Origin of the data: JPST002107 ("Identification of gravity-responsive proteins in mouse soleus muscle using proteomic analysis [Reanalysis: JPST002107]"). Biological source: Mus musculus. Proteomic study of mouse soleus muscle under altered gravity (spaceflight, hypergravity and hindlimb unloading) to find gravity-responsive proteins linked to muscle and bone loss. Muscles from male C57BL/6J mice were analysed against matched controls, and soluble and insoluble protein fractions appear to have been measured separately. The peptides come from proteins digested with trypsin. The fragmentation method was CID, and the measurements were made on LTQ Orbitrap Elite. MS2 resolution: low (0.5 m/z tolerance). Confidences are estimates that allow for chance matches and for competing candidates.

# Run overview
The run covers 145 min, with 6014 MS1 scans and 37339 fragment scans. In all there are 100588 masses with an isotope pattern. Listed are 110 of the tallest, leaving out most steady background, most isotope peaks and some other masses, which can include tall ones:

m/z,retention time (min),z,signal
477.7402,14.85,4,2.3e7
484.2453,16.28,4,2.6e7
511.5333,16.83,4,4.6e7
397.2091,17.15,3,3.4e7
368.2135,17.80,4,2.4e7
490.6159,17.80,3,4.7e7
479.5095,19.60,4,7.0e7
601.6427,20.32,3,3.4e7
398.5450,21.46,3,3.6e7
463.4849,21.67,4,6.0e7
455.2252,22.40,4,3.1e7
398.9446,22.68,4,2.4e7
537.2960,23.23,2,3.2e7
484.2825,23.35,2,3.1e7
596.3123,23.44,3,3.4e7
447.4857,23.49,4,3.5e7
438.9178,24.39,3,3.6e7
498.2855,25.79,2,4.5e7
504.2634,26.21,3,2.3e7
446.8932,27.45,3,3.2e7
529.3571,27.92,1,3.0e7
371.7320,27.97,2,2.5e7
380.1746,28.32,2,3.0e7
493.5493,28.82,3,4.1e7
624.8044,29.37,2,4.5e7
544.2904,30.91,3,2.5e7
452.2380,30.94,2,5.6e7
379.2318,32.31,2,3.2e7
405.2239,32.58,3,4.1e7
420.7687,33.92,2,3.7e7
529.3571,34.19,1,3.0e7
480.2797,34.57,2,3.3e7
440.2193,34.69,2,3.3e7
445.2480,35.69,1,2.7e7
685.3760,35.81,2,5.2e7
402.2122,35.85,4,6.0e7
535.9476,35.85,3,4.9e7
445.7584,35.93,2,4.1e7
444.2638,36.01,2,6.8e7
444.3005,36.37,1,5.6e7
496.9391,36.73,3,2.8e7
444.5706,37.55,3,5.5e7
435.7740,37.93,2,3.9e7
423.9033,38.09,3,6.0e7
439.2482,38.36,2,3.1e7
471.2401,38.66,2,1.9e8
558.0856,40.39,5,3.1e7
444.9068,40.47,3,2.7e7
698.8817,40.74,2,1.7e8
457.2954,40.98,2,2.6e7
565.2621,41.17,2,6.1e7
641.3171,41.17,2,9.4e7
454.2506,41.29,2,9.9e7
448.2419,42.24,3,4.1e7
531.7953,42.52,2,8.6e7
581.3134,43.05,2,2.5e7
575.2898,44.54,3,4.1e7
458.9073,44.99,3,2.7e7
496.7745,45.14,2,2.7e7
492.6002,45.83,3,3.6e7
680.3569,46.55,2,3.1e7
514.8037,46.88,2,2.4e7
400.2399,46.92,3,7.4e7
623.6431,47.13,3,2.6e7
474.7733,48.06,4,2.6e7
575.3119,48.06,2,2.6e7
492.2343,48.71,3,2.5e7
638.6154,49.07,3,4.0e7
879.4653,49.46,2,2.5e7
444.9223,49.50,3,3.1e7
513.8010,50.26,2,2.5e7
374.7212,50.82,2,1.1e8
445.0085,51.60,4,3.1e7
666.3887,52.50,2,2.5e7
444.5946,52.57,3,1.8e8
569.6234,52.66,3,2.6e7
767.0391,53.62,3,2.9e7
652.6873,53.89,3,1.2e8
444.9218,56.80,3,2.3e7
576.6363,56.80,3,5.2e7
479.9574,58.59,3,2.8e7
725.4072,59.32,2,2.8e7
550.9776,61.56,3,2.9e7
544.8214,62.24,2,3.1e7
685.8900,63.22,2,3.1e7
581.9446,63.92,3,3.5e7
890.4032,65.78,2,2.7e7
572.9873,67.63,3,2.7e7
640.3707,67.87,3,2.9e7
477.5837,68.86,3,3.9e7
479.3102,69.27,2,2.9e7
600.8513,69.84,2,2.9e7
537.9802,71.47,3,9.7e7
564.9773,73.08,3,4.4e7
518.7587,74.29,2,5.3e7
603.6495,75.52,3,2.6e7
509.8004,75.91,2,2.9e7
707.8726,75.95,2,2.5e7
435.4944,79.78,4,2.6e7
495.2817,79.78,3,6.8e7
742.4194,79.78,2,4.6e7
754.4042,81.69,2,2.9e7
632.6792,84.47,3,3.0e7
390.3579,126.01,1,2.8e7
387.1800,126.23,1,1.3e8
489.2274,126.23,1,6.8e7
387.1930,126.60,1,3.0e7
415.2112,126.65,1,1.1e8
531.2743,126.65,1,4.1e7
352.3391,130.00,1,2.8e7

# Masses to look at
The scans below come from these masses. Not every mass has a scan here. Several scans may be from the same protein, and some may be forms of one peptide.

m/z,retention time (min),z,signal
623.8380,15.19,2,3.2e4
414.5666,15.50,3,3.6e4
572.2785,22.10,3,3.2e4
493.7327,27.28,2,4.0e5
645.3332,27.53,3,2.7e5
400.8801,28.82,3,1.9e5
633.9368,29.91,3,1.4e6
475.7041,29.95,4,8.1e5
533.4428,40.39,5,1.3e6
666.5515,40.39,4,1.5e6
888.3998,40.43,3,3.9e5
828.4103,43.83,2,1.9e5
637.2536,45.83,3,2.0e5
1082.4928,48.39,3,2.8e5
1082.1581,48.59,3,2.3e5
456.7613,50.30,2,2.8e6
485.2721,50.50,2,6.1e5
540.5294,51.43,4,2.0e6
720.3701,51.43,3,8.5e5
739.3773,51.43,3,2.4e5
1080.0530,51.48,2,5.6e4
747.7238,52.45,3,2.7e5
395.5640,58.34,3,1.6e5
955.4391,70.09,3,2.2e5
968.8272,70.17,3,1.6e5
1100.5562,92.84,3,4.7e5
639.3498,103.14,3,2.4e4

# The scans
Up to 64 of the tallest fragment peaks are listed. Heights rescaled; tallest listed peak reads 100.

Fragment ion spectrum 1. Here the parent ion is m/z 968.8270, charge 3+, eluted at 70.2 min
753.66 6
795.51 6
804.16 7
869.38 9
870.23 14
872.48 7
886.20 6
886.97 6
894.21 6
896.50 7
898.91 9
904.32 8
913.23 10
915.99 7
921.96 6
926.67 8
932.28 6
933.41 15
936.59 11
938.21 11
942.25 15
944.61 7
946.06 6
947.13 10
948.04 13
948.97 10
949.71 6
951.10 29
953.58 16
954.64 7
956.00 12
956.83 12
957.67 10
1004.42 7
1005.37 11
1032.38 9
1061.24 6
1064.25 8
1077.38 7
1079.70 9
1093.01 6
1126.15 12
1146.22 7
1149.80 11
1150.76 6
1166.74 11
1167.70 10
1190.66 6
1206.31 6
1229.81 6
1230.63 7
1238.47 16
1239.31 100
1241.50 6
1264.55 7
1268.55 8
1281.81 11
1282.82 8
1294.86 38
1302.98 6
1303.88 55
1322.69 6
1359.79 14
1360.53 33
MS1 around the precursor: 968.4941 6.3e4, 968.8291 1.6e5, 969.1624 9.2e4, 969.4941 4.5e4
Shortlist:
#1 K(+58.01)IEPELEGSSAVTSHDSSTNGLISFIK	0.75
Annotated peaks: 869.38 -> y25+++ or a7, 870.23 -> b16++, 948.04 -> b18-H2O++, 1079.70 -> y10, 1093.01 -> b21++, 1149.80 -> b22++, 1166.74 -> y11, 1167.70 -> y11 M+1, 1206.31 -> b23++, 1238.47 -> y24++, 1281.81 -> y12, 1282.82 -> y12 M+1, 1359.79 -> y26++

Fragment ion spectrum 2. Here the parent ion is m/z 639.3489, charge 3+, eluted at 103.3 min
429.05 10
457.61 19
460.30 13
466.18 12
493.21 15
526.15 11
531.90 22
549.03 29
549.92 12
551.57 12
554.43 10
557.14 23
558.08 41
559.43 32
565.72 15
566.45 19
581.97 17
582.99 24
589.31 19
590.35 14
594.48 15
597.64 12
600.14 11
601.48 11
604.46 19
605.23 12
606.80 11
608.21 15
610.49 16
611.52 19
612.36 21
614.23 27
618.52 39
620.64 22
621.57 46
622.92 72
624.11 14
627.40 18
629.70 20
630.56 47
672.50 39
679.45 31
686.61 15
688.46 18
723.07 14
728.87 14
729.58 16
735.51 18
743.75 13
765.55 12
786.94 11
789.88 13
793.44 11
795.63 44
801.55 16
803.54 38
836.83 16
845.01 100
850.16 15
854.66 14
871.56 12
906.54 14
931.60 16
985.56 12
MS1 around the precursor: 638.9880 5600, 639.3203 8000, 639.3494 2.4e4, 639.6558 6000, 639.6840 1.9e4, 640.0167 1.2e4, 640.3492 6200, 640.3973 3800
Shortlist:
#1 NLVNK(+57.02)EVMQMLVELAK	0.50
#2 NLVNKE(+57.02)VMQMLVELAK	0.20
Annotated peaks (first sequence): 460.30 -> y4, 531.90 -> y9++, 559.43 -> y5, 622.92 -> b10++, 672.50 -> y6, 679.45 -> b11++, 793.44 -> b13++, 795.63 -> y13++, 803.54 -> y7, 845.01 -> y14++, 850.16 -> b14++, 854.66 -> b7, 931.60 -> y8, 985.56 -> b8

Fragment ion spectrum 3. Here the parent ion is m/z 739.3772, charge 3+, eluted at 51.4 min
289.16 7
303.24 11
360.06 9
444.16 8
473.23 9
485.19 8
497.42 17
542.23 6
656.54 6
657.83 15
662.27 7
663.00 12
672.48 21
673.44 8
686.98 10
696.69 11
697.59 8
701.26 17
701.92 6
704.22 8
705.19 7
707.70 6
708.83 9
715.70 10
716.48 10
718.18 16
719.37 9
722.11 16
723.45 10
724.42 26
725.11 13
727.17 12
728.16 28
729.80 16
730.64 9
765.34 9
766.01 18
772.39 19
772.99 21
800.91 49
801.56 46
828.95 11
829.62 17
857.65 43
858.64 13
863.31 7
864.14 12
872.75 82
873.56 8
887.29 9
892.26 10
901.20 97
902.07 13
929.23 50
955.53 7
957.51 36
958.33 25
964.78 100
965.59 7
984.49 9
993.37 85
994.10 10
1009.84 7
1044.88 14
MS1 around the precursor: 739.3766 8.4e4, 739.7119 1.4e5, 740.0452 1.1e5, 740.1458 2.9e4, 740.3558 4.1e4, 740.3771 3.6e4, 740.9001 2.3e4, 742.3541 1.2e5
Shortlist: none found

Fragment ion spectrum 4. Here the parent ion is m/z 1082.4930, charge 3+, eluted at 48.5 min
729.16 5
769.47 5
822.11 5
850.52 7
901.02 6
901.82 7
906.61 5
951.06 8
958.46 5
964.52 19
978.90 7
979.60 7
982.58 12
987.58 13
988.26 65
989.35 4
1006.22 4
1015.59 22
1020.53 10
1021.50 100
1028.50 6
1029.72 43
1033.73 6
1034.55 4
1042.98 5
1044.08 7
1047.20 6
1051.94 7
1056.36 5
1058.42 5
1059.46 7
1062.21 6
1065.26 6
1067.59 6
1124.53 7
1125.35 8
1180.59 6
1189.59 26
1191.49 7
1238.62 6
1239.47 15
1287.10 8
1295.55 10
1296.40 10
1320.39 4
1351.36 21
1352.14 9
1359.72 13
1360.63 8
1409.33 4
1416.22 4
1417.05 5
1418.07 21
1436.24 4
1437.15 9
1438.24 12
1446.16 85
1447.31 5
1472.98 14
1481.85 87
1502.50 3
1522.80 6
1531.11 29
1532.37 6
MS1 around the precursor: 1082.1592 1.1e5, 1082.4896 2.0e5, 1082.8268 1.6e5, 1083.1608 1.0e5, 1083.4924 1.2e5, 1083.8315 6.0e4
Shortlist: unknown

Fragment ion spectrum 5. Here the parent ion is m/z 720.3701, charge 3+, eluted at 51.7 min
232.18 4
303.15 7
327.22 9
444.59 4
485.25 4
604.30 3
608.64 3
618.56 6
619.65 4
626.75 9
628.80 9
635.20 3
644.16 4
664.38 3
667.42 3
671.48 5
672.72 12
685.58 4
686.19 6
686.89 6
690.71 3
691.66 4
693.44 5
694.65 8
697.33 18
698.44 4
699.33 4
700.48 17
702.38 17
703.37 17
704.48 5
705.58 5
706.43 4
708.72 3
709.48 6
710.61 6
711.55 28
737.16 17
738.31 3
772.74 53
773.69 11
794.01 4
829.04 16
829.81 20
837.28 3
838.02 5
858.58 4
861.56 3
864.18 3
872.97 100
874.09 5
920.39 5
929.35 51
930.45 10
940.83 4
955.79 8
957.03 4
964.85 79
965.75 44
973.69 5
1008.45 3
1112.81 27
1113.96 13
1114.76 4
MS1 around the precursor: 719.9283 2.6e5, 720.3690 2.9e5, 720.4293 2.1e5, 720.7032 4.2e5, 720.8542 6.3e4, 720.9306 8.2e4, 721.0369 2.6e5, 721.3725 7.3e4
Shortlist:
#1 AC(+57.02)ALSIAESC(+57.02)RPGDKVPSIK	0.99
Annotated peaks: 232.18 -> b2, 303.15 -> b3, 485.25 -> b5-H2O, 628.80 -> y11++, 671.48 -> y6, 672.72 -> y12++, 737.16 -> y13++, 772.74 -> y14++, 829.04 -> y15++, 858.58 -> b16++, 929.35 -> y17++, 955.79 -> y18-H2O++, 964.85 -> y18++

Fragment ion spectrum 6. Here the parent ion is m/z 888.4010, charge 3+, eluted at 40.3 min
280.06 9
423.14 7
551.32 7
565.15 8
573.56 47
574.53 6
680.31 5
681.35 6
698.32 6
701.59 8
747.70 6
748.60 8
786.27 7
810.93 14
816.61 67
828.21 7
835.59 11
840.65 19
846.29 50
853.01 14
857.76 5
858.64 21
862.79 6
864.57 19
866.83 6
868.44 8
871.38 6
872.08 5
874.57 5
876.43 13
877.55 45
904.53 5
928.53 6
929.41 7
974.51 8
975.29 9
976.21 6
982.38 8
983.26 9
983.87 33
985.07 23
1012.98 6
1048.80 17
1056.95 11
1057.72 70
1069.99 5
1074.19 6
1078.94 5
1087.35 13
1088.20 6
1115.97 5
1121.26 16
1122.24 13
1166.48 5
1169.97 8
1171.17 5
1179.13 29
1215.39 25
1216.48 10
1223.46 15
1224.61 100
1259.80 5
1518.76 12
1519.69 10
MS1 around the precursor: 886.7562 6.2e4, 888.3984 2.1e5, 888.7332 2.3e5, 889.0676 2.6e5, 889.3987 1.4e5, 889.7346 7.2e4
Shortlist:
#1 C(+57.02)FDKFC(+57.02)ANTC(+57.02)VDC(+57.02)RKPISADAK	0.99
Annotated peaks: 280.06 -> a2, 423.14 -> b3, 551.32 -> b4, 573.56 -> y10++, 698.32 -> b5, 701.59 -> y7, 786.27 -> y20+++, 810.93 -> y14++, 929.41 -> b7, 974.51 -> y17-H2O++, 983.87 -> y17++, 1056.95 -> y18++, 1087.35 -> b17++, 1121.26 -> y19++, 1169.97 -> y20-H2O++ or y20-NH3++, 1223.46 -> b20++, 1518.76 -> b12

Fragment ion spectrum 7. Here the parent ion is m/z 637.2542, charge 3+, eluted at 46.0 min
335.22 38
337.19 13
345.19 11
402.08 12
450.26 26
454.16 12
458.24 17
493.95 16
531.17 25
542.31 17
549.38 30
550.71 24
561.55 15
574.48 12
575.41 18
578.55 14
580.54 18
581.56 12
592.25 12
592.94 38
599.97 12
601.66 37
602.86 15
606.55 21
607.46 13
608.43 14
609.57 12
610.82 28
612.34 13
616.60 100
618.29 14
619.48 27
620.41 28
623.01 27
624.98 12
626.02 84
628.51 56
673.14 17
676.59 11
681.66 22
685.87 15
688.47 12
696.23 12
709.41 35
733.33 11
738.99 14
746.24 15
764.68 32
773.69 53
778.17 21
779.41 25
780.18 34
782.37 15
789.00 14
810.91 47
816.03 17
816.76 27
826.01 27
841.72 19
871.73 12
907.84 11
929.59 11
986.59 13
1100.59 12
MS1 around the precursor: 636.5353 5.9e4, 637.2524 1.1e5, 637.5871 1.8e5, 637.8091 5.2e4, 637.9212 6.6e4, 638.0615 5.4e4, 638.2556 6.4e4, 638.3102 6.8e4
Shortlist:
#1 (+57.02)-C(+57.02)FDKFC(+57.02)ANTC(+57.02)VDC(+57.02)R	0.55
#2 C(+57.02)FDK(+57.02)FC(+57.02)ANTC(+57.02)VDC(+57.02)R	0.15
Annotated peaks (first sequence): 335.22 -> y2, 337.19 -> a2, 450.26 -> y3, 458.24 -> b6++, 493.95 -> b7++, 549.38 -> y4, 550.71 -> b8++, 578.55 -> y9++, 601.66 -> b9++, 608.43 -> b4, 681.66 -> b10++, 709.41 -> y5, 773.69 -> y12++, 986.59 -> b7, 1100.59 -> b8

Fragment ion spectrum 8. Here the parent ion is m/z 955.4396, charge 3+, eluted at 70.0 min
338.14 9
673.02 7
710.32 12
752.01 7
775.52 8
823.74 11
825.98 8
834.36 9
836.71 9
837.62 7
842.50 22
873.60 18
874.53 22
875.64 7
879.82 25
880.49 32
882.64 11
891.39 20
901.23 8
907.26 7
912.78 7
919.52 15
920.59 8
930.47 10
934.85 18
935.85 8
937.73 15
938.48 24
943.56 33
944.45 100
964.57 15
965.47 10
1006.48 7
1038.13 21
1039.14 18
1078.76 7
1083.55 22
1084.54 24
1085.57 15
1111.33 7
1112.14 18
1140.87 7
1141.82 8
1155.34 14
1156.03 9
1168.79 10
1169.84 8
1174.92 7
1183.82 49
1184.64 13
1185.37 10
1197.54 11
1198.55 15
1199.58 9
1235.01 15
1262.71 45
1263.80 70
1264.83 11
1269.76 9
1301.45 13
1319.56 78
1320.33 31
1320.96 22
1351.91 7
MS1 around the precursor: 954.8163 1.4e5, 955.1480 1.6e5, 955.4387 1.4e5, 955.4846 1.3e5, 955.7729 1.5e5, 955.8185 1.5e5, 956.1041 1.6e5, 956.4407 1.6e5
Shortlist:
#1 QVIGTGSFFPK(+57.02)GEDFYC(+57.02)VTC(+57.02)HETK	0.50
#2 QVIGTGSFFPKGE(+57.02)DFYC(+57.02)VTC(+57.02)HETK	0.10
#3 QVIGTGSFFPKGED(+57.02)FYC(+57.02)VTC(+57.02)HETK	0.10
Annotated peaks (first sequence): 673.02 -> y10++, 752.01 -> b14-H2O++, 775.52 -> y6, 823.74 -> y13++, 834.36 -> b15++, 874.53 -> y7, 875.64 -> y7 M+1, 879.82 -> y22+++, 912.78 -> y23+++, 919.52 -> b9-H2O, 920.59 -> b9-H2O M+1, 964.57 -> y15++, 1006.48 -> a10, 1038.13 -> y16++, 1111.33 -> y17++, 1155.34 -> y18++, 1183.82 -> y19++, 1197.54 -> y9, 1262.71 -> y21++, 1319.56 -> y22++

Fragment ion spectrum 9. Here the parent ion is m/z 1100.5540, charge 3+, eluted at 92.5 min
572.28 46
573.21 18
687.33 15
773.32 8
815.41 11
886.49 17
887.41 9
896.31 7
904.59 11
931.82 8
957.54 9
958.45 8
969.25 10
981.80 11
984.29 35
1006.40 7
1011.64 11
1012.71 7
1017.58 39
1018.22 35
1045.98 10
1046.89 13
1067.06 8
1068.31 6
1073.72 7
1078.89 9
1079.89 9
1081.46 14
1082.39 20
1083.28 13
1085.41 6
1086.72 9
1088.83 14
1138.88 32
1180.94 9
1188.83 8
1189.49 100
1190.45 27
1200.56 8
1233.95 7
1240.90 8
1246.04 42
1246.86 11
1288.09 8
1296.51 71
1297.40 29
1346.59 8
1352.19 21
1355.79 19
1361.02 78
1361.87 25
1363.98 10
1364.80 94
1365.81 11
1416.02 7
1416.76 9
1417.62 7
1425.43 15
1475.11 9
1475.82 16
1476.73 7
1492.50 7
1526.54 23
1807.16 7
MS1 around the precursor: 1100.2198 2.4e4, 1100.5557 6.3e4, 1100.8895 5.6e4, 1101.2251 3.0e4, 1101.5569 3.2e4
Shortlist:
#1 TFTTQETITN(+0.98)AETAKEWFLEAAKDPSAVAK	0.75
Annotated peaks: 572.28 -> y6, 573.21 -> y6 M+1, 687.33 -> y7, 815.41 -> y8, 886.49 -> y9, 887.41 -> y9 M+1, 957.54 -> y10, 981.80 -> y18++, 984.29 -> y27+++, 1006.40 -> b9-NH3, 1018.22 -> y28+++, 1045.98 -> y19++, 1067.06 -> y29+++, 1081.46 -> y20++, 1086.72 -> y11, 1138.88 -> y21++, 1189.49 -> y22++, 1233.95 -> b22-H2O++, 1246.04 -> y23++, 1296.51 -> y24++, 1346.59 -> y13, 1352.19 -> y25-H2O++, 1355.79 -> b24-H2O++, 1361.02 -> y25++, 1364.80 -> b24++, 1425.43 -> y26++, 1475.82 -> y27++, 1526.54 -> y28++

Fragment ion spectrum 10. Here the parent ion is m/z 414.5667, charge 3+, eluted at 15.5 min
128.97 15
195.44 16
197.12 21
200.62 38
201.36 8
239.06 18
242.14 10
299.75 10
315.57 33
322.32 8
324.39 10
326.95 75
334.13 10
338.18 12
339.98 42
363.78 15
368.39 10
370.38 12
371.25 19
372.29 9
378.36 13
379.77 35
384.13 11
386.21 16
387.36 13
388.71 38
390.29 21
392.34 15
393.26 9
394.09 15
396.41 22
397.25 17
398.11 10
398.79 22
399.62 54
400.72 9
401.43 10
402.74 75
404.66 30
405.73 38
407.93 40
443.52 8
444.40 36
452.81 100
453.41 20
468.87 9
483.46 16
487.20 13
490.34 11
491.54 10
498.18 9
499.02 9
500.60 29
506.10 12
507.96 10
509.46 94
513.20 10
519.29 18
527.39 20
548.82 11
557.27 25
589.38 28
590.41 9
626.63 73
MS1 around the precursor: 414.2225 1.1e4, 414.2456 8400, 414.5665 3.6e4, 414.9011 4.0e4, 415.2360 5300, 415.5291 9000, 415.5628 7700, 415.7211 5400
Shortlist:
#1 QEILEQVLNR	0.90
Annotated peaks: 315.57 -> y5++, 371.25 -> b3 or b6++, 379.77 -> y6++, 557.27 -> y9++

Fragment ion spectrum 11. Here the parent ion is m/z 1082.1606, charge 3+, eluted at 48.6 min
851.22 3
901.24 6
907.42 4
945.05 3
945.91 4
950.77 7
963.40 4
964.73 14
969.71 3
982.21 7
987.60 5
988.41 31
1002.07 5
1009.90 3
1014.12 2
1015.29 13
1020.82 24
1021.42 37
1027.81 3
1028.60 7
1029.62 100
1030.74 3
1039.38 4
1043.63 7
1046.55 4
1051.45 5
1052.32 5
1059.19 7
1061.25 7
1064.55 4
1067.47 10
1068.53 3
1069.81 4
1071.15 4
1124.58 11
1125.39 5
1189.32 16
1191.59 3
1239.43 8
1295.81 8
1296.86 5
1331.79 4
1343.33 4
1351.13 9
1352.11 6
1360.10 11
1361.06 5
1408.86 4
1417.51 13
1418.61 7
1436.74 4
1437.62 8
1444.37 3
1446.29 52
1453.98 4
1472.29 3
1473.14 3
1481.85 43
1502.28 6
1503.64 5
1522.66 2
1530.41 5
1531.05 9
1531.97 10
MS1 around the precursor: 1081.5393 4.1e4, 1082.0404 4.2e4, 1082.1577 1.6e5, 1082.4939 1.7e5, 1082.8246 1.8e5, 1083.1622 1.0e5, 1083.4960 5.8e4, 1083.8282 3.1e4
Shortlist:
#1 AIVAGDQNVEYK(+57.02)GTVWHKDC(+57.02)FTC(+57.02)SNC(+57.02)K	0.20
#2 AIVAGDQNVEYKGTVWH(+57.02)KDC(+57.02)FTC(+57.02)SNC(+57.02)K	0.10
Annotated peaks (first sequence): 1020.82 -> y25+++, 1124.58 -> y17++, 1189.32 -> y18++, 1417.51 -> y22++, 1503.64 -> b14, 1531.05 -> y25++

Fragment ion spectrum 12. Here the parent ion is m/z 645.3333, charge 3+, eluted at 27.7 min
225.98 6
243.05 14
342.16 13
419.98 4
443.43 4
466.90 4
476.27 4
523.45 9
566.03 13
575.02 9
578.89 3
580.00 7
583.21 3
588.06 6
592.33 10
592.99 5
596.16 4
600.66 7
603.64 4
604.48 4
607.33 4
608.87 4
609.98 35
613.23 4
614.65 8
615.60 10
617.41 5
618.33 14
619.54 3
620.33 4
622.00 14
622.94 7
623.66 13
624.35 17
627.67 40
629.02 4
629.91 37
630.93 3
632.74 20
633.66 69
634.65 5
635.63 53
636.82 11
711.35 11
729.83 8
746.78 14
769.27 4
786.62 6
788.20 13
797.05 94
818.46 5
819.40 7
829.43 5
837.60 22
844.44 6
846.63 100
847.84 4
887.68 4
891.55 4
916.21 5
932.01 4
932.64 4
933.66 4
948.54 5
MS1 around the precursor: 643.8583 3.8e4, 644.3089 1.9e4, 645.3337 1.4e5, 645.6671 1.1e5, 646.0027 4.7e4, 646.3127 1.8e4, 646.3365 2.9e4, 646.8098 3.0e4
Shortlist:
#1 NQVTATK(+57.02)ADGSTQVIDTK	0.50
#2 NQVTATKAD(+57.02)GSTQVIDTK	0.25
Annotated peaks (first sequence): 243.05 -> b2, 342.16 -> b3, 476.27 -> y4, 523.45 -> y10-H2O++, 566.03 -> b11++, 711.35 -> y13++, 729.83 -> b14++, 746.78 -> y14++, 797.05 -> y15++, 837.60 -> y16-H2O++, 846.63 -> y16++, 891.55 -> y8, 948.54 -> y9

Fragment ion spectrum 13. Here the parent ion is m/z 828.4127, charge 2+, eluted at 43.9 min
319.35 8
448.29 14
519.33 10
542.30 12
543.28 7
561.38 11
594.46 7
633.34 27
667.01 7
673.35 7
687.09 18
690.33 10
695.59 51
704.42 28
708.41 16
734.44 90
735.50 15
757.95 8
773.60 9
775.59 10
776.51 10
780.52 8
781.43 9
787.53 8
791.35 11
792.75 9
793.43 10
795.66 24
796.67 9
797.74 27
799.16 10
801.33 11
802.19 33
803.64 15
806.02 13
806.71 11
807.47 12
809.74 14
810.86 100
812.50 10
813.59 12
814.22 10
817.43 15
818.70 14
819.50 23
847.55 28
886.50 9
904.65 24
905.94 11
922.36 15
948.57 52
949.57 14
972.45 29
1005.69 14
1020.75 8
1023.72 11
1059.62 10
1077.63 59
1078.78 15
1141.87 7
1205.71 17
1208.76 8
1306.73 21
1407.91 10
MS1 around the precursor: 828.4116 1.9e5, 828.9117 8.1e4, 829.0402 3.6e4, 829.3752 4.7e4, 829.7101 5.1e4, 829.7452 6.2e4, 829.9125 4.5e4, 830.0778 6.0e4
Shortlist:
#1 TFTTQETITNAETAK	0.99
Annotated peaks: 319.35 -> y3, 448.29 -> y4, 519.33 -> y5, 561.38 -> b5-H2O, 594.46 -> y11-H2O++, 633.34 -> y6, 690.33 -> b6-H2O, 695.59 -> y13-H2O++, 704.42 -> y13++, 708.41 -> b6, 734.44 -> y7, 735.50 -> y7 M+1, 781.43 -> a7, 791.35 -> b7-H2O, 819.50 -> precursor-H2O++, 847.55 -> y8, 948.57 -> y9, 949.57 -> y9 M+1, 1023.72 -> b9, 1059.62 -> y10-H2O, 1077.63 -> y10, 1078.78 -> y10 M+1, 1205.71 -> y11, 1208.76 -> b11, 1306.73 -> y12, 1407.91 -> y13

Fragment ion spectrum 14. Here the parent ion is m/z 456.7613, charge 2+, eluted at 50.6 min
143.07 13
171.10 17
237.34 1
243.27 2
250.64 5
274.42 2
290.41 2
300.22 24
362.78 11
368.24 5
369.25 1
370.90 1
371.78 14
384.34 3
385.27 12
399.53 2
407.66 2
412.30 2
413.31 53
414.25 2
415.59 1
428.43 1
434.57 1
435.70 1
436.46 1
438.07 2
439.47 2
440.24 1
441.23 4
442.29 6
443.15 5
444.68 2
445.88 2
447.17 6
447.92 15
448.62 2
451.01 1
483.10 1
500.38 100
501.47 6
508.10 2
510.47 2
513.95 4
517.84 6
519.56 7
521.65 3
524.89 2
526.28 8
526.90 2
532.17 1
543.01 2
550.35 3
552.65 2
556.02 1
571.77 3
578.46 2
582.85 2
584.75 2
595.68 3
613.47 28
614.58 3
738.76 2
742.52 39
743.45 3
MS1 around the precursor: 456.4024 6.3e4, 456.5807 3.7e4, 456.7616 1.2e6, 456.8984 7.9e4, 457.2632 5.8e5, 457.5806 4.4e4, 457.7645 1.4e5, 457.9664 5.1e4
Shortlist:
#1 GIEIPEVR	0.99
Annotated peaks: 143.07 -> a2, 171.10 -> b2, 300.22 -> b3, 362.78 -> y6-H2O++, 371.78 -> y6++, 385.27 -> y3-H2O or a4, 413.31 -> b4, 414.25 -> b4 M+1, 447.92 -> precursor-H2O++, 500.38 -> y4, 501.47 -> y4 M+1, 613.47 -> y5, 614.58 -> y5 M+1, 742.52 -> y6, 743.45 -> y6 M+1

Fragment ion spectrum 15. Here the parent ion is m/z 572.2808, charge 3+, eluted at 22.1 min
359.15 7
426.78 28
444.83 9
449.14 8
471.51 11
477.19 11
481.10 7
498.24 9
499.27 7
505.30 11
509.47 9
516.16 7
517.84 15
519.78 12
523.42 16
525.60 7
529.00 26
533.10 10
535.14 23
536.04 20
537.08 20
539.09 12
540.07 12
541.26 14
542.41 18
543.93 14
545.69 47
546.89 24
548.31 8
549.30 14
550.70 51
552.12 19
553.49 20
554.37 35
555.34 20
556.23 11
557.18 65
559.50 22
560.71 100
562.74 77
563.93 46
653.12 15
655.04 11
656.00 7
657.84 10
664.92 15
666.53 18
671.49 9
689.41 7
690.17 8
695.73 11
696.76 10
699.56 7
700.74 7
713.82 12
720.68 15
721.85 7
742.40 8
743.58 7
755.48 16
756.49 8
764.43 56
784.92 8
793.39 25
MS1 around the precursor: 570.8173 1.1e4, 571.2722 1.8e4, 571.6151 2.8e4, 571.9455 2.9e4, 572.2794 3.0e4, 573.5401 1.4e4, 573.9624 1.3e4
Shortlist: no confident match

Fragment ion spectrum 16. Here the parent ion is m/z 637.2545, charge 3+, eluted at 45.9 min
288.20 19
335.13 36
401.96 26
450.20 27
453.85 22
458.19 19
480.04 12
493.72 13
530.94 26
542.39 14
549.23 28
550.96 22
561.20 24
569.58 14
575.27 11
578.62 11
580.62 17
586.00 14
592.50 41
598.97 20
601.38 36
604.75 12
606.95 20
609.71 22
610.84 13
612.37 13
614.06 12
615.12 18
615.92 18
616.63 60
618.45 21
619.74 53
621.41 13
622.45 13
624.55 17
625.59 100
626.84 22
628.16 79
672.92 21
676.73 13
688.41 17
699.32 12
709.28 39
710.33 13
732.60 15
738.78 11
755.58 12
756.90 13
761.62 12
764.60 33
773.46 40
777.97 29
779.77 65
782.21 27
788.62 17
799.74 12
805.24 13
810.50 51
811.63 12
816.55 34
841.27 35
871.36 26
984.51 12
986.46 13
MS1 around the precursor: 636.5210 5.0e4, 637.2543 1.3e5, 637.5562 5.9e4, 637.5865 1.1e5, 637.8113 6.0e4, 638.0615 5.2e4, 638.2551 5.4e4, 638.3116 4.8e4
Shortlist:
#1 (+57.02)-C(+57.02)FDKFC(+57.02)ANTC(+57.02)VDC(+57.02)R	0.65
Annotated peaks: 335.13 -> y2, 450.20 -> y3, 458.19 -> b6++, 493.72 -> b7++, 549.23 -> y4, 550.96 -> b8++, 601.38 -> b9++, 709.28 -> y5, 710.33 -> y5 M+1, 773.46 -> y12++, 810.50 -> y6, 811.63 -> y6 M+1, 986.46 -> b7

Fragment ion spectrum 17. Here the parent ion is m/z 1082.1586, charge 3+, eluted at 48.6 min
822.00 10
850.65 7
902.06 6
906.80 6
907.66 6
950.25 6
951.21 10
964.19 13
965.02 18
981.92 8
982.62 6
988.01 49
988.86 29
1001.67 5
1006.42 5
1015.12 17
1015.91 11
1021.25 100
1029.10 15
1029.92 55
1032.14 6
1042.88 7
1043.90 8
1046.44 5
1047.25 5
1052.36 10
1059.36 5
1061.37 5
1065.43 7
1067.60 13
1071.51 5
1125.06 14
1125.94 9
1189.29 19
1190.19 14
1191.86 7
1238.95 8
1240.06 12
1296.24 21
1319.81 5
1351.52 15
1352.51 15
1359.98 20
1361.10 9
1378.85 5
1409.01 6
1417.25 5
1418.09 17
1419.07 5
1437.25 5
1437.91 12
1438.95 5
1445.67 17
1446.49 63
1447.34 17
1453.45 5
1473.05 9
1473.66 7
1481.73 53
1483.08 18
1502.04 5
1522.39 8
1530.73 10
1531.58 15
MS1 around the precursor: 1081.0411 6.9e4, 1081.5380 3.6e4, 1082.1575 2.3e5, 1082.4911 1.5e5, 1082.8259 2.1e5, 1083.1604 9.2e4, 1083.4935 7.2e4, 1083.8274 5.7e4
Shortlist:
#1 AIVAGDQNVEYK(+57.02)GTVWHKDC(+57.02)FTC(+57.02)SNC(+57.02)K	0.20
#2 AIVAGDQNVEYKGTVWH(+57.02)KDC(+57.02)FTC(+57.02)SNC(+57.02)K	0.05
#3 AIVAGDQNVEYKGTVWHK(+57.02)DC(+57.02)FTC(+57.02)SNC(+57.02)K	0.05
Annotated peaks (first sequence): 822.00 -> y12++, 988.01 -> y24+++, 1021.25 -> y25+++, 1042.88 -> y16++, 1059.36 -> y8-NH3, 1189.29 -> y18++, 1238.95 -> b21++ or y19++, 1359.98 -> y21++ or b23-H2O++, 1417.25 -> y22++, 1445.67 -> y23++, 1530.73 -> y25++

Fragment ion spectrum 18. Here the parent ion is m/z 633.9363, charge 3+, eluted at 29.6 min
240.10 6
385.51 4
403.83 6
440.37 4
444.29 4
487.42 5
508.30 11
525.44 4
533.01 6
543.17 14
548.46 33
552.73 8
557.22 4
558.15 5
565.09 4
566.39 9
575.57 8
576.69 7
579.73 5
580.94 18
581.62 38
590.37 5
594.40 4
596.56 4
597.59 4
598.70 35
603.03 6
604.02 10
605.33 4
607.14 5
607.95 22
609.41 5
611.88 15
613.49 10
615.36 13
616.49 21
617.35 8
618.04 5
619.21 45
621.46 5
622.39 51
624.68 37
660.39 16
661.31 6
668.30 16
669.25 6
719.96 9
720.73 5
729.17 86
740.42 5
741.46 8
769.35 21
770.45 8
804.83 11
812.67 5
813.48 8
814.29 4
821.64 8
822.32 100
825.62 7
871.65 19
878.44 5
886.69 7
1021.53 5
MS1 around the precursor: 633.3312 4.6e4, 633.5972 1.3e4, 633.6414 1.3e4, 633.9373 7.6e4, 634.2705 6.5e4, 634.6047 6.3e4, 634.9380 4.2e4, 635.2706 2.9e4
Shortlist:
#1 GTVWHKDC(+57.02)FTC(+57.02)SNC(+57.02)K	0.99
Annotated peaks: 444.29 -> b4, 508.30 -> y4, 548.46 -> y12+++, 566.39 -> b9++, 581.62 -> y13+++, 607.95 -> b10-H2O++, 615.36 -> y14+++, 660.39 -> y10++, 668.30 -> y5, 669.25 -> y5 M+1, 719.96 -> y11-H2O++, 729.17 -> y11++, 740.42 -> b12++, 769.35 -> y6, 770.45 -> y6 M+1, 822.32 -> y12++, 871.65 -> y13++

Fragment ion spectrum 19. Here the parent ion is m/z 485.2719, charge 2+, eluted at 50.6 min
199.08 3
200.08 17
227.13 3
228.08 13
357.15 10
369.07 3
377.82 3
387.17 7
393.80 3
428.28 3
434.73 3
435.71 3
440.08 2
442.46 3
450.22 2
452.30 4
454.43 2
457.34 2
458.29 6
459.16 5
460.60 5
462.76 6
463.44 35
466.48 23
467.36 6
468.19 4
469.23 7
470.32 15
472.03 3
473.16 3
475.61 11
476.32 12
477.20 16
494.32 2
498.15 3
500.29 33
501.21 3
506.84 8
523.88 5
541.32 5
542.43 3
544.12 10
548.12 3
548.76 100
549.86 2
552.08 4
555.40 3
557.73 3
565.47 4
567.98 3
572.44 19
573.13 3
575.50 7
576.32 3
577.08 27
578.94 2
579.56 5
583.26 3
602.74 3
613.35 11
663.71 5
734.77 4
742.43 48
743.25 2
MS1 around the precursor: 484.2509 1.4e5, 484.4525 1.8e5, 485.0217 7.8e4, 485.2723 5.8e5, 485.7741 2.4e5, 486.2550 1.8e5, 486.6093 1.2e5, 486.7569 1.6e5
Against scan 14, this peptide measures about 57.02 Da heavier. Recurring here: that scan's y4, y5 and y6. Moved by the same mass: scan 14's b2 to 228.08, b3 to 357.15, b4 to 470.32.
Shortlist:
#1 (+57.02)-GIEIPEVR	0.80
Annotated peaks: 200.08 -> a2, 228.08 -> b2, 357.15 -> b3, 452.30 -> b4-H2O, 470.32 -> b4, 476.32 -> precursor-H2O++, 500.29 -> y4, 501.21 -> y4 M+1, 613.35 -> y5, 742.43 -> y6, 743.25 -> y6 M+1

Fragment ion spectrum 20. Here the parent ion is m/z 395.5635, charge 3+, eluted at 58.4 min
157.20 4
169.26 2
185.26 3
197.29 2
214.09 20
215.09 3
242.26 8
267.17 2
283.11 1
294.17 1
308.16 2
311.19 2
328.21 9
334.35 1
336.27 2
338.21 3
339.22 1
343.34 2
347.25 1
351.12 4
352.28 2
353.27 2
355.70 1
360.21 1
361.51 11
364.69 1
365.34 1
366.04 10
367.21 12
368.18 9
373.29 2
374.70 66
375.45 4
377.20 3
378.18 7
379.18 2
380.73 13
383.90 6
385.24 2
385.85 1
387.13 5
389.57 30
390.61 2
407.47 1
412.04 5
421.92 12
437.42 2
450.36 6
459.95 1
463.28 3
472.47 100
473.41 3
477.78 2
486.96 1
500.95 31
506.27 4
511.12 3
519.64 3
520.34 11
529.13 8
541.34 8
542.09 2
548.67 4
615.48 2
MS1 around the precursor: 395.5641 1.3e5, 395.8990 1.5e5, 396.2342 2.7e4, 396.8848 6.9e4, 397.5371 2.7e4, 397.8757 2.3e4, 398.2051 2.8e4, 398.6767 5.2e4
Shortlist:
#1 (+57.02)-ALTGGIAHLFK	0.60
Annotated peaks: 214.09 -> a2, 242.26 -> b2, 380.73 -> b8-H2O++, 421.92 -> y8++, 472.47 -> y9++

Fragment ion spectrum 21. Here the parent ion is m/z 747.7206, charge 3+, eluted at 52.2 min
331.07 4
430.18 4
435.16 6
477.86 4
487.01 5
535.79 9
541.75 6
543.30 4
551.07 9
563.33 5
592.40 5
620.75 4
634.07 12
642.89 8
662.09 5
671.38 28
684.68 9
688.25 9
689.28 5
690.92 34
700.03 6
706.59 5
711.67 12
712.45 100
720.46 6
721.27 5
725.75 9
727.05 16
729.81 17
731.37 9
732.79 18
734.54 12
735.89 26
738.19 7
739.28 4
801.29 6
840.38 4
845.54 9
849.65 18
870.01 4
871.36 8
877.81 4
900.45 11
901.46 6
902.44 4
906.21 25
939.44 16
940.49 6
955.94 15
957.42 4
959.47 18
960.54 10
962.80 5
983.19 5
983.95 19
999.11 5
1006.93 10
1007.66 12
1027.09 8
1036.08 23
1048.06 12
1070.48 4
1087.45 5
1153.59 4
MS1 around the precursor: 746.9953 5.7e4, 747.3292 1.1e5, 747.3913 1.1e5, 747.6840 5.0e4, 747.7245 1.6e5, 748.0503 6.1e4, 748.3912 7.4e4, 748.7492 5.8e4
Shortlist:
#1 AVC(+57.02)VLK(+58.01)GDGPVQGTIHFEQK	0.35
Annotated peaks: 331.07 -> b3, 430.18 -> b4, 543.30 -> b5, 551.07 -> y4, 688.25 -> y5, 689.28 -> y5 M+1, 690.92 -> y18+++, 801.29 -> y6, 955.94 -> y17++, 959.47 -> y8, 960.54 -> y8 M+1, 983.95 -> b18++, 1027.09 -> y18-H2O++, 1036.08 -> y18++, 1048.06 -> b19++, 1070.48 -> y9-NH3, 1087.45 -> y9

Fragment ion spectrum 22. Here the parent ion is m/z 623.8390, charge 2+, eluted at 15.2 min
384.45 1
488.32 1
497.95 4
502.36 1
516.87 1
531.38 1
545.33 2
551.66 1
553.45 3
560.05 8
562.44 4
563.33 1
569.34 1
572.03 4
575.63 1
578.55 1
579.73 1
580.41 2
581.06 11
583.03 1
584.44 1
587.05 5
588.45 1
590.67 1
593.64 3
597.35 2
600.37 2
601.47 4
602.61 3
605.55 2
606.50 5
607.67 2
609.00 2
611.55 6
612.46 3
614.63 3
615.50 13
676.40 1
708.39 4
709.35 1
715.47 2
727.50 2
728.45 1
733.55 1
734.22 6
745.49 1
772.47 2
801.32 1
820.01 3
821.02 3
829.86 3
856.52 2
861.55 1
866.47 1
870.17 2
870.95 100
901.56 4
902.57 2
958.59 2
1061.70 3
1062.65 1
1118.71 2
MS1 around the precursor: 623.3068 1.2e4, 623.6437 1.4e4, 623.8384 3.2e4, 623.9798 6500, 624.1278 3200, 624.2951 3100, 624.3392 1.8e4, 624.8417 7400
Shortlist:
#1 K(+57.02)C(+57.02)SVNLANKR	0.25
#2 (+57.02)-KC(+57.02)SVNLANKR	0.10
Annotated peaks (first sequence): 601.47 -> y5, 901.56 -> y8, 902.57 -> y8 M+1, 1061.70 -> y9, 1062.65 -> y9 M+1

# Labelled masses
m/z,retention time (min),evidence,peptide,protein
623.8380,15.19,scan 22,K(+57.02)C(+57.02)SVNLANKR (only a guess),"Fhl1, if the peptide is right"
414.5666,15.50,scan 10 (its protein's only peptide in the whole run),QEILEQVLNR,Fanci (rests on one peptide)
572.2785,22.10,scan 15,unknown,-
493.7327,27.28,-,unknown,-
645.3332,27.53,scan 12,NQVTATK(+57.02)ADGSTQVIDTK (uncertain),"Dld, if the peptide is right"
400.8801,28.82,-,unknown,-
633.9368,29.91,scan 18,GTVWHKDC(+57.02)FTC(+57.02)SNC(+57.02)K,Fhl1
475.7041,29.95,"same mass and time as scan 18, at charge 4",GTVWHKDC(+57.02)FTC(+57.02)SNC(+57.02)K,Fhl1
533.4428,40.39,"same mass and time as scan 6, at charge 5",C(+57.02)FDKFC(+57.02)ANTC(+57.02)VDC(+57.02)RKPISADAK,Fhl1
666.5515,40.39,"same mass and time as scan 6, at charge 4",C(+57.02)FDKFC(+57.02)ANTC(+57.02)VDC(+57.02)RKPISADAK,Fhl1
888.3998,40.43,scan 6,C(+57.02)FDKFC(+57.02)ANTC(+57.02)VDC(+57.02)RKPISADAK,Fhl1
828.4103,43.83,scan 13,TFTTQETITNAETAK,Gpi
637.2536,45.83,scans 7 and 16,(+57.02)-C(+57.02)FDKFC(+57.02)ANTC(+57.02)VDC(+57.02)R (uncertain),"Fhl1, if the peptide is right"
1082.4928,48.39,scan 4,unknown,-
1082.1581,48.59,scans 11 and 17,AIVAGDQNVEYK(+57.02)GTVWHKDC(+57.02)FTC(+57.02)SNC(+57.02)K (only a guess),"Fhl1, if the peptide is right"
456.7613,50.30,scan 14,GIEIPEVR,Dld
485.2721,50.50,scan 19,(+57.02)-GIEIPEVR (uncertain),"Dld, if the peptide is right"
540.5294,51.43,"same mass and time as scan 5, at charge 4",AC(+57.02)ALSIAESC(+57.02)RPGDKVPSIK,Sdha
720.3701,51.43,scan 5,AC(+57.02)ALSIAESC(+57.02)RPGDKVPSIK,Sdha
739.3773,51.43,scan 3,unknown,-
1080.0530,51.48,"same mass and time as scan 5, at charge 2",AC(+57.02)ALSIAESC(+57.02)RPGDKVPSIK,Sdha
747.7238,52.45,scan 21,AVC(+57.02)VLK(+58.01)GDGPVQGTIHFEQK (only a guess),"Sod1, if the peptide is right"
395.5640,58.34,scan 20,(+57.02)-ALTGGIAHLFK (uncertain),"Dld, if the peptide is right"
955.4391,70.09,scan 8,QVIGTGSFFPK(+57.02)GEDFYC(+57.02)VTC(+57.02)HETK (uncertain),"Fhl1, if the peptide is right"
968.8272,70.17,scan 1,K(+58.01)IEPELEGSSAVTSHDSSTNGLISFIK (uncertain),"Gpi, if the peptide is right"
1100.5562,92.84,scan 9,TFTTQETITN(+0.98)AETAKEWFLEAAKDPSAVAK (uncertain),"Gpi, if the peptide is right"
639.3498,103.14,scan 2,NLVNK(+57.02)EVMQMLVELAK (uncertain),"Gpi, if the peptide is right"

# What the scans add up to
- Scans 6 and 18: 2 peptides of Four and a half LIM domains protein 1 (Fhl1, P97447). These scans cover residues 31-52 and 119-133 of its 280 residues. Scans 7, 8, 11, 16, 17 and 22 may belong here too.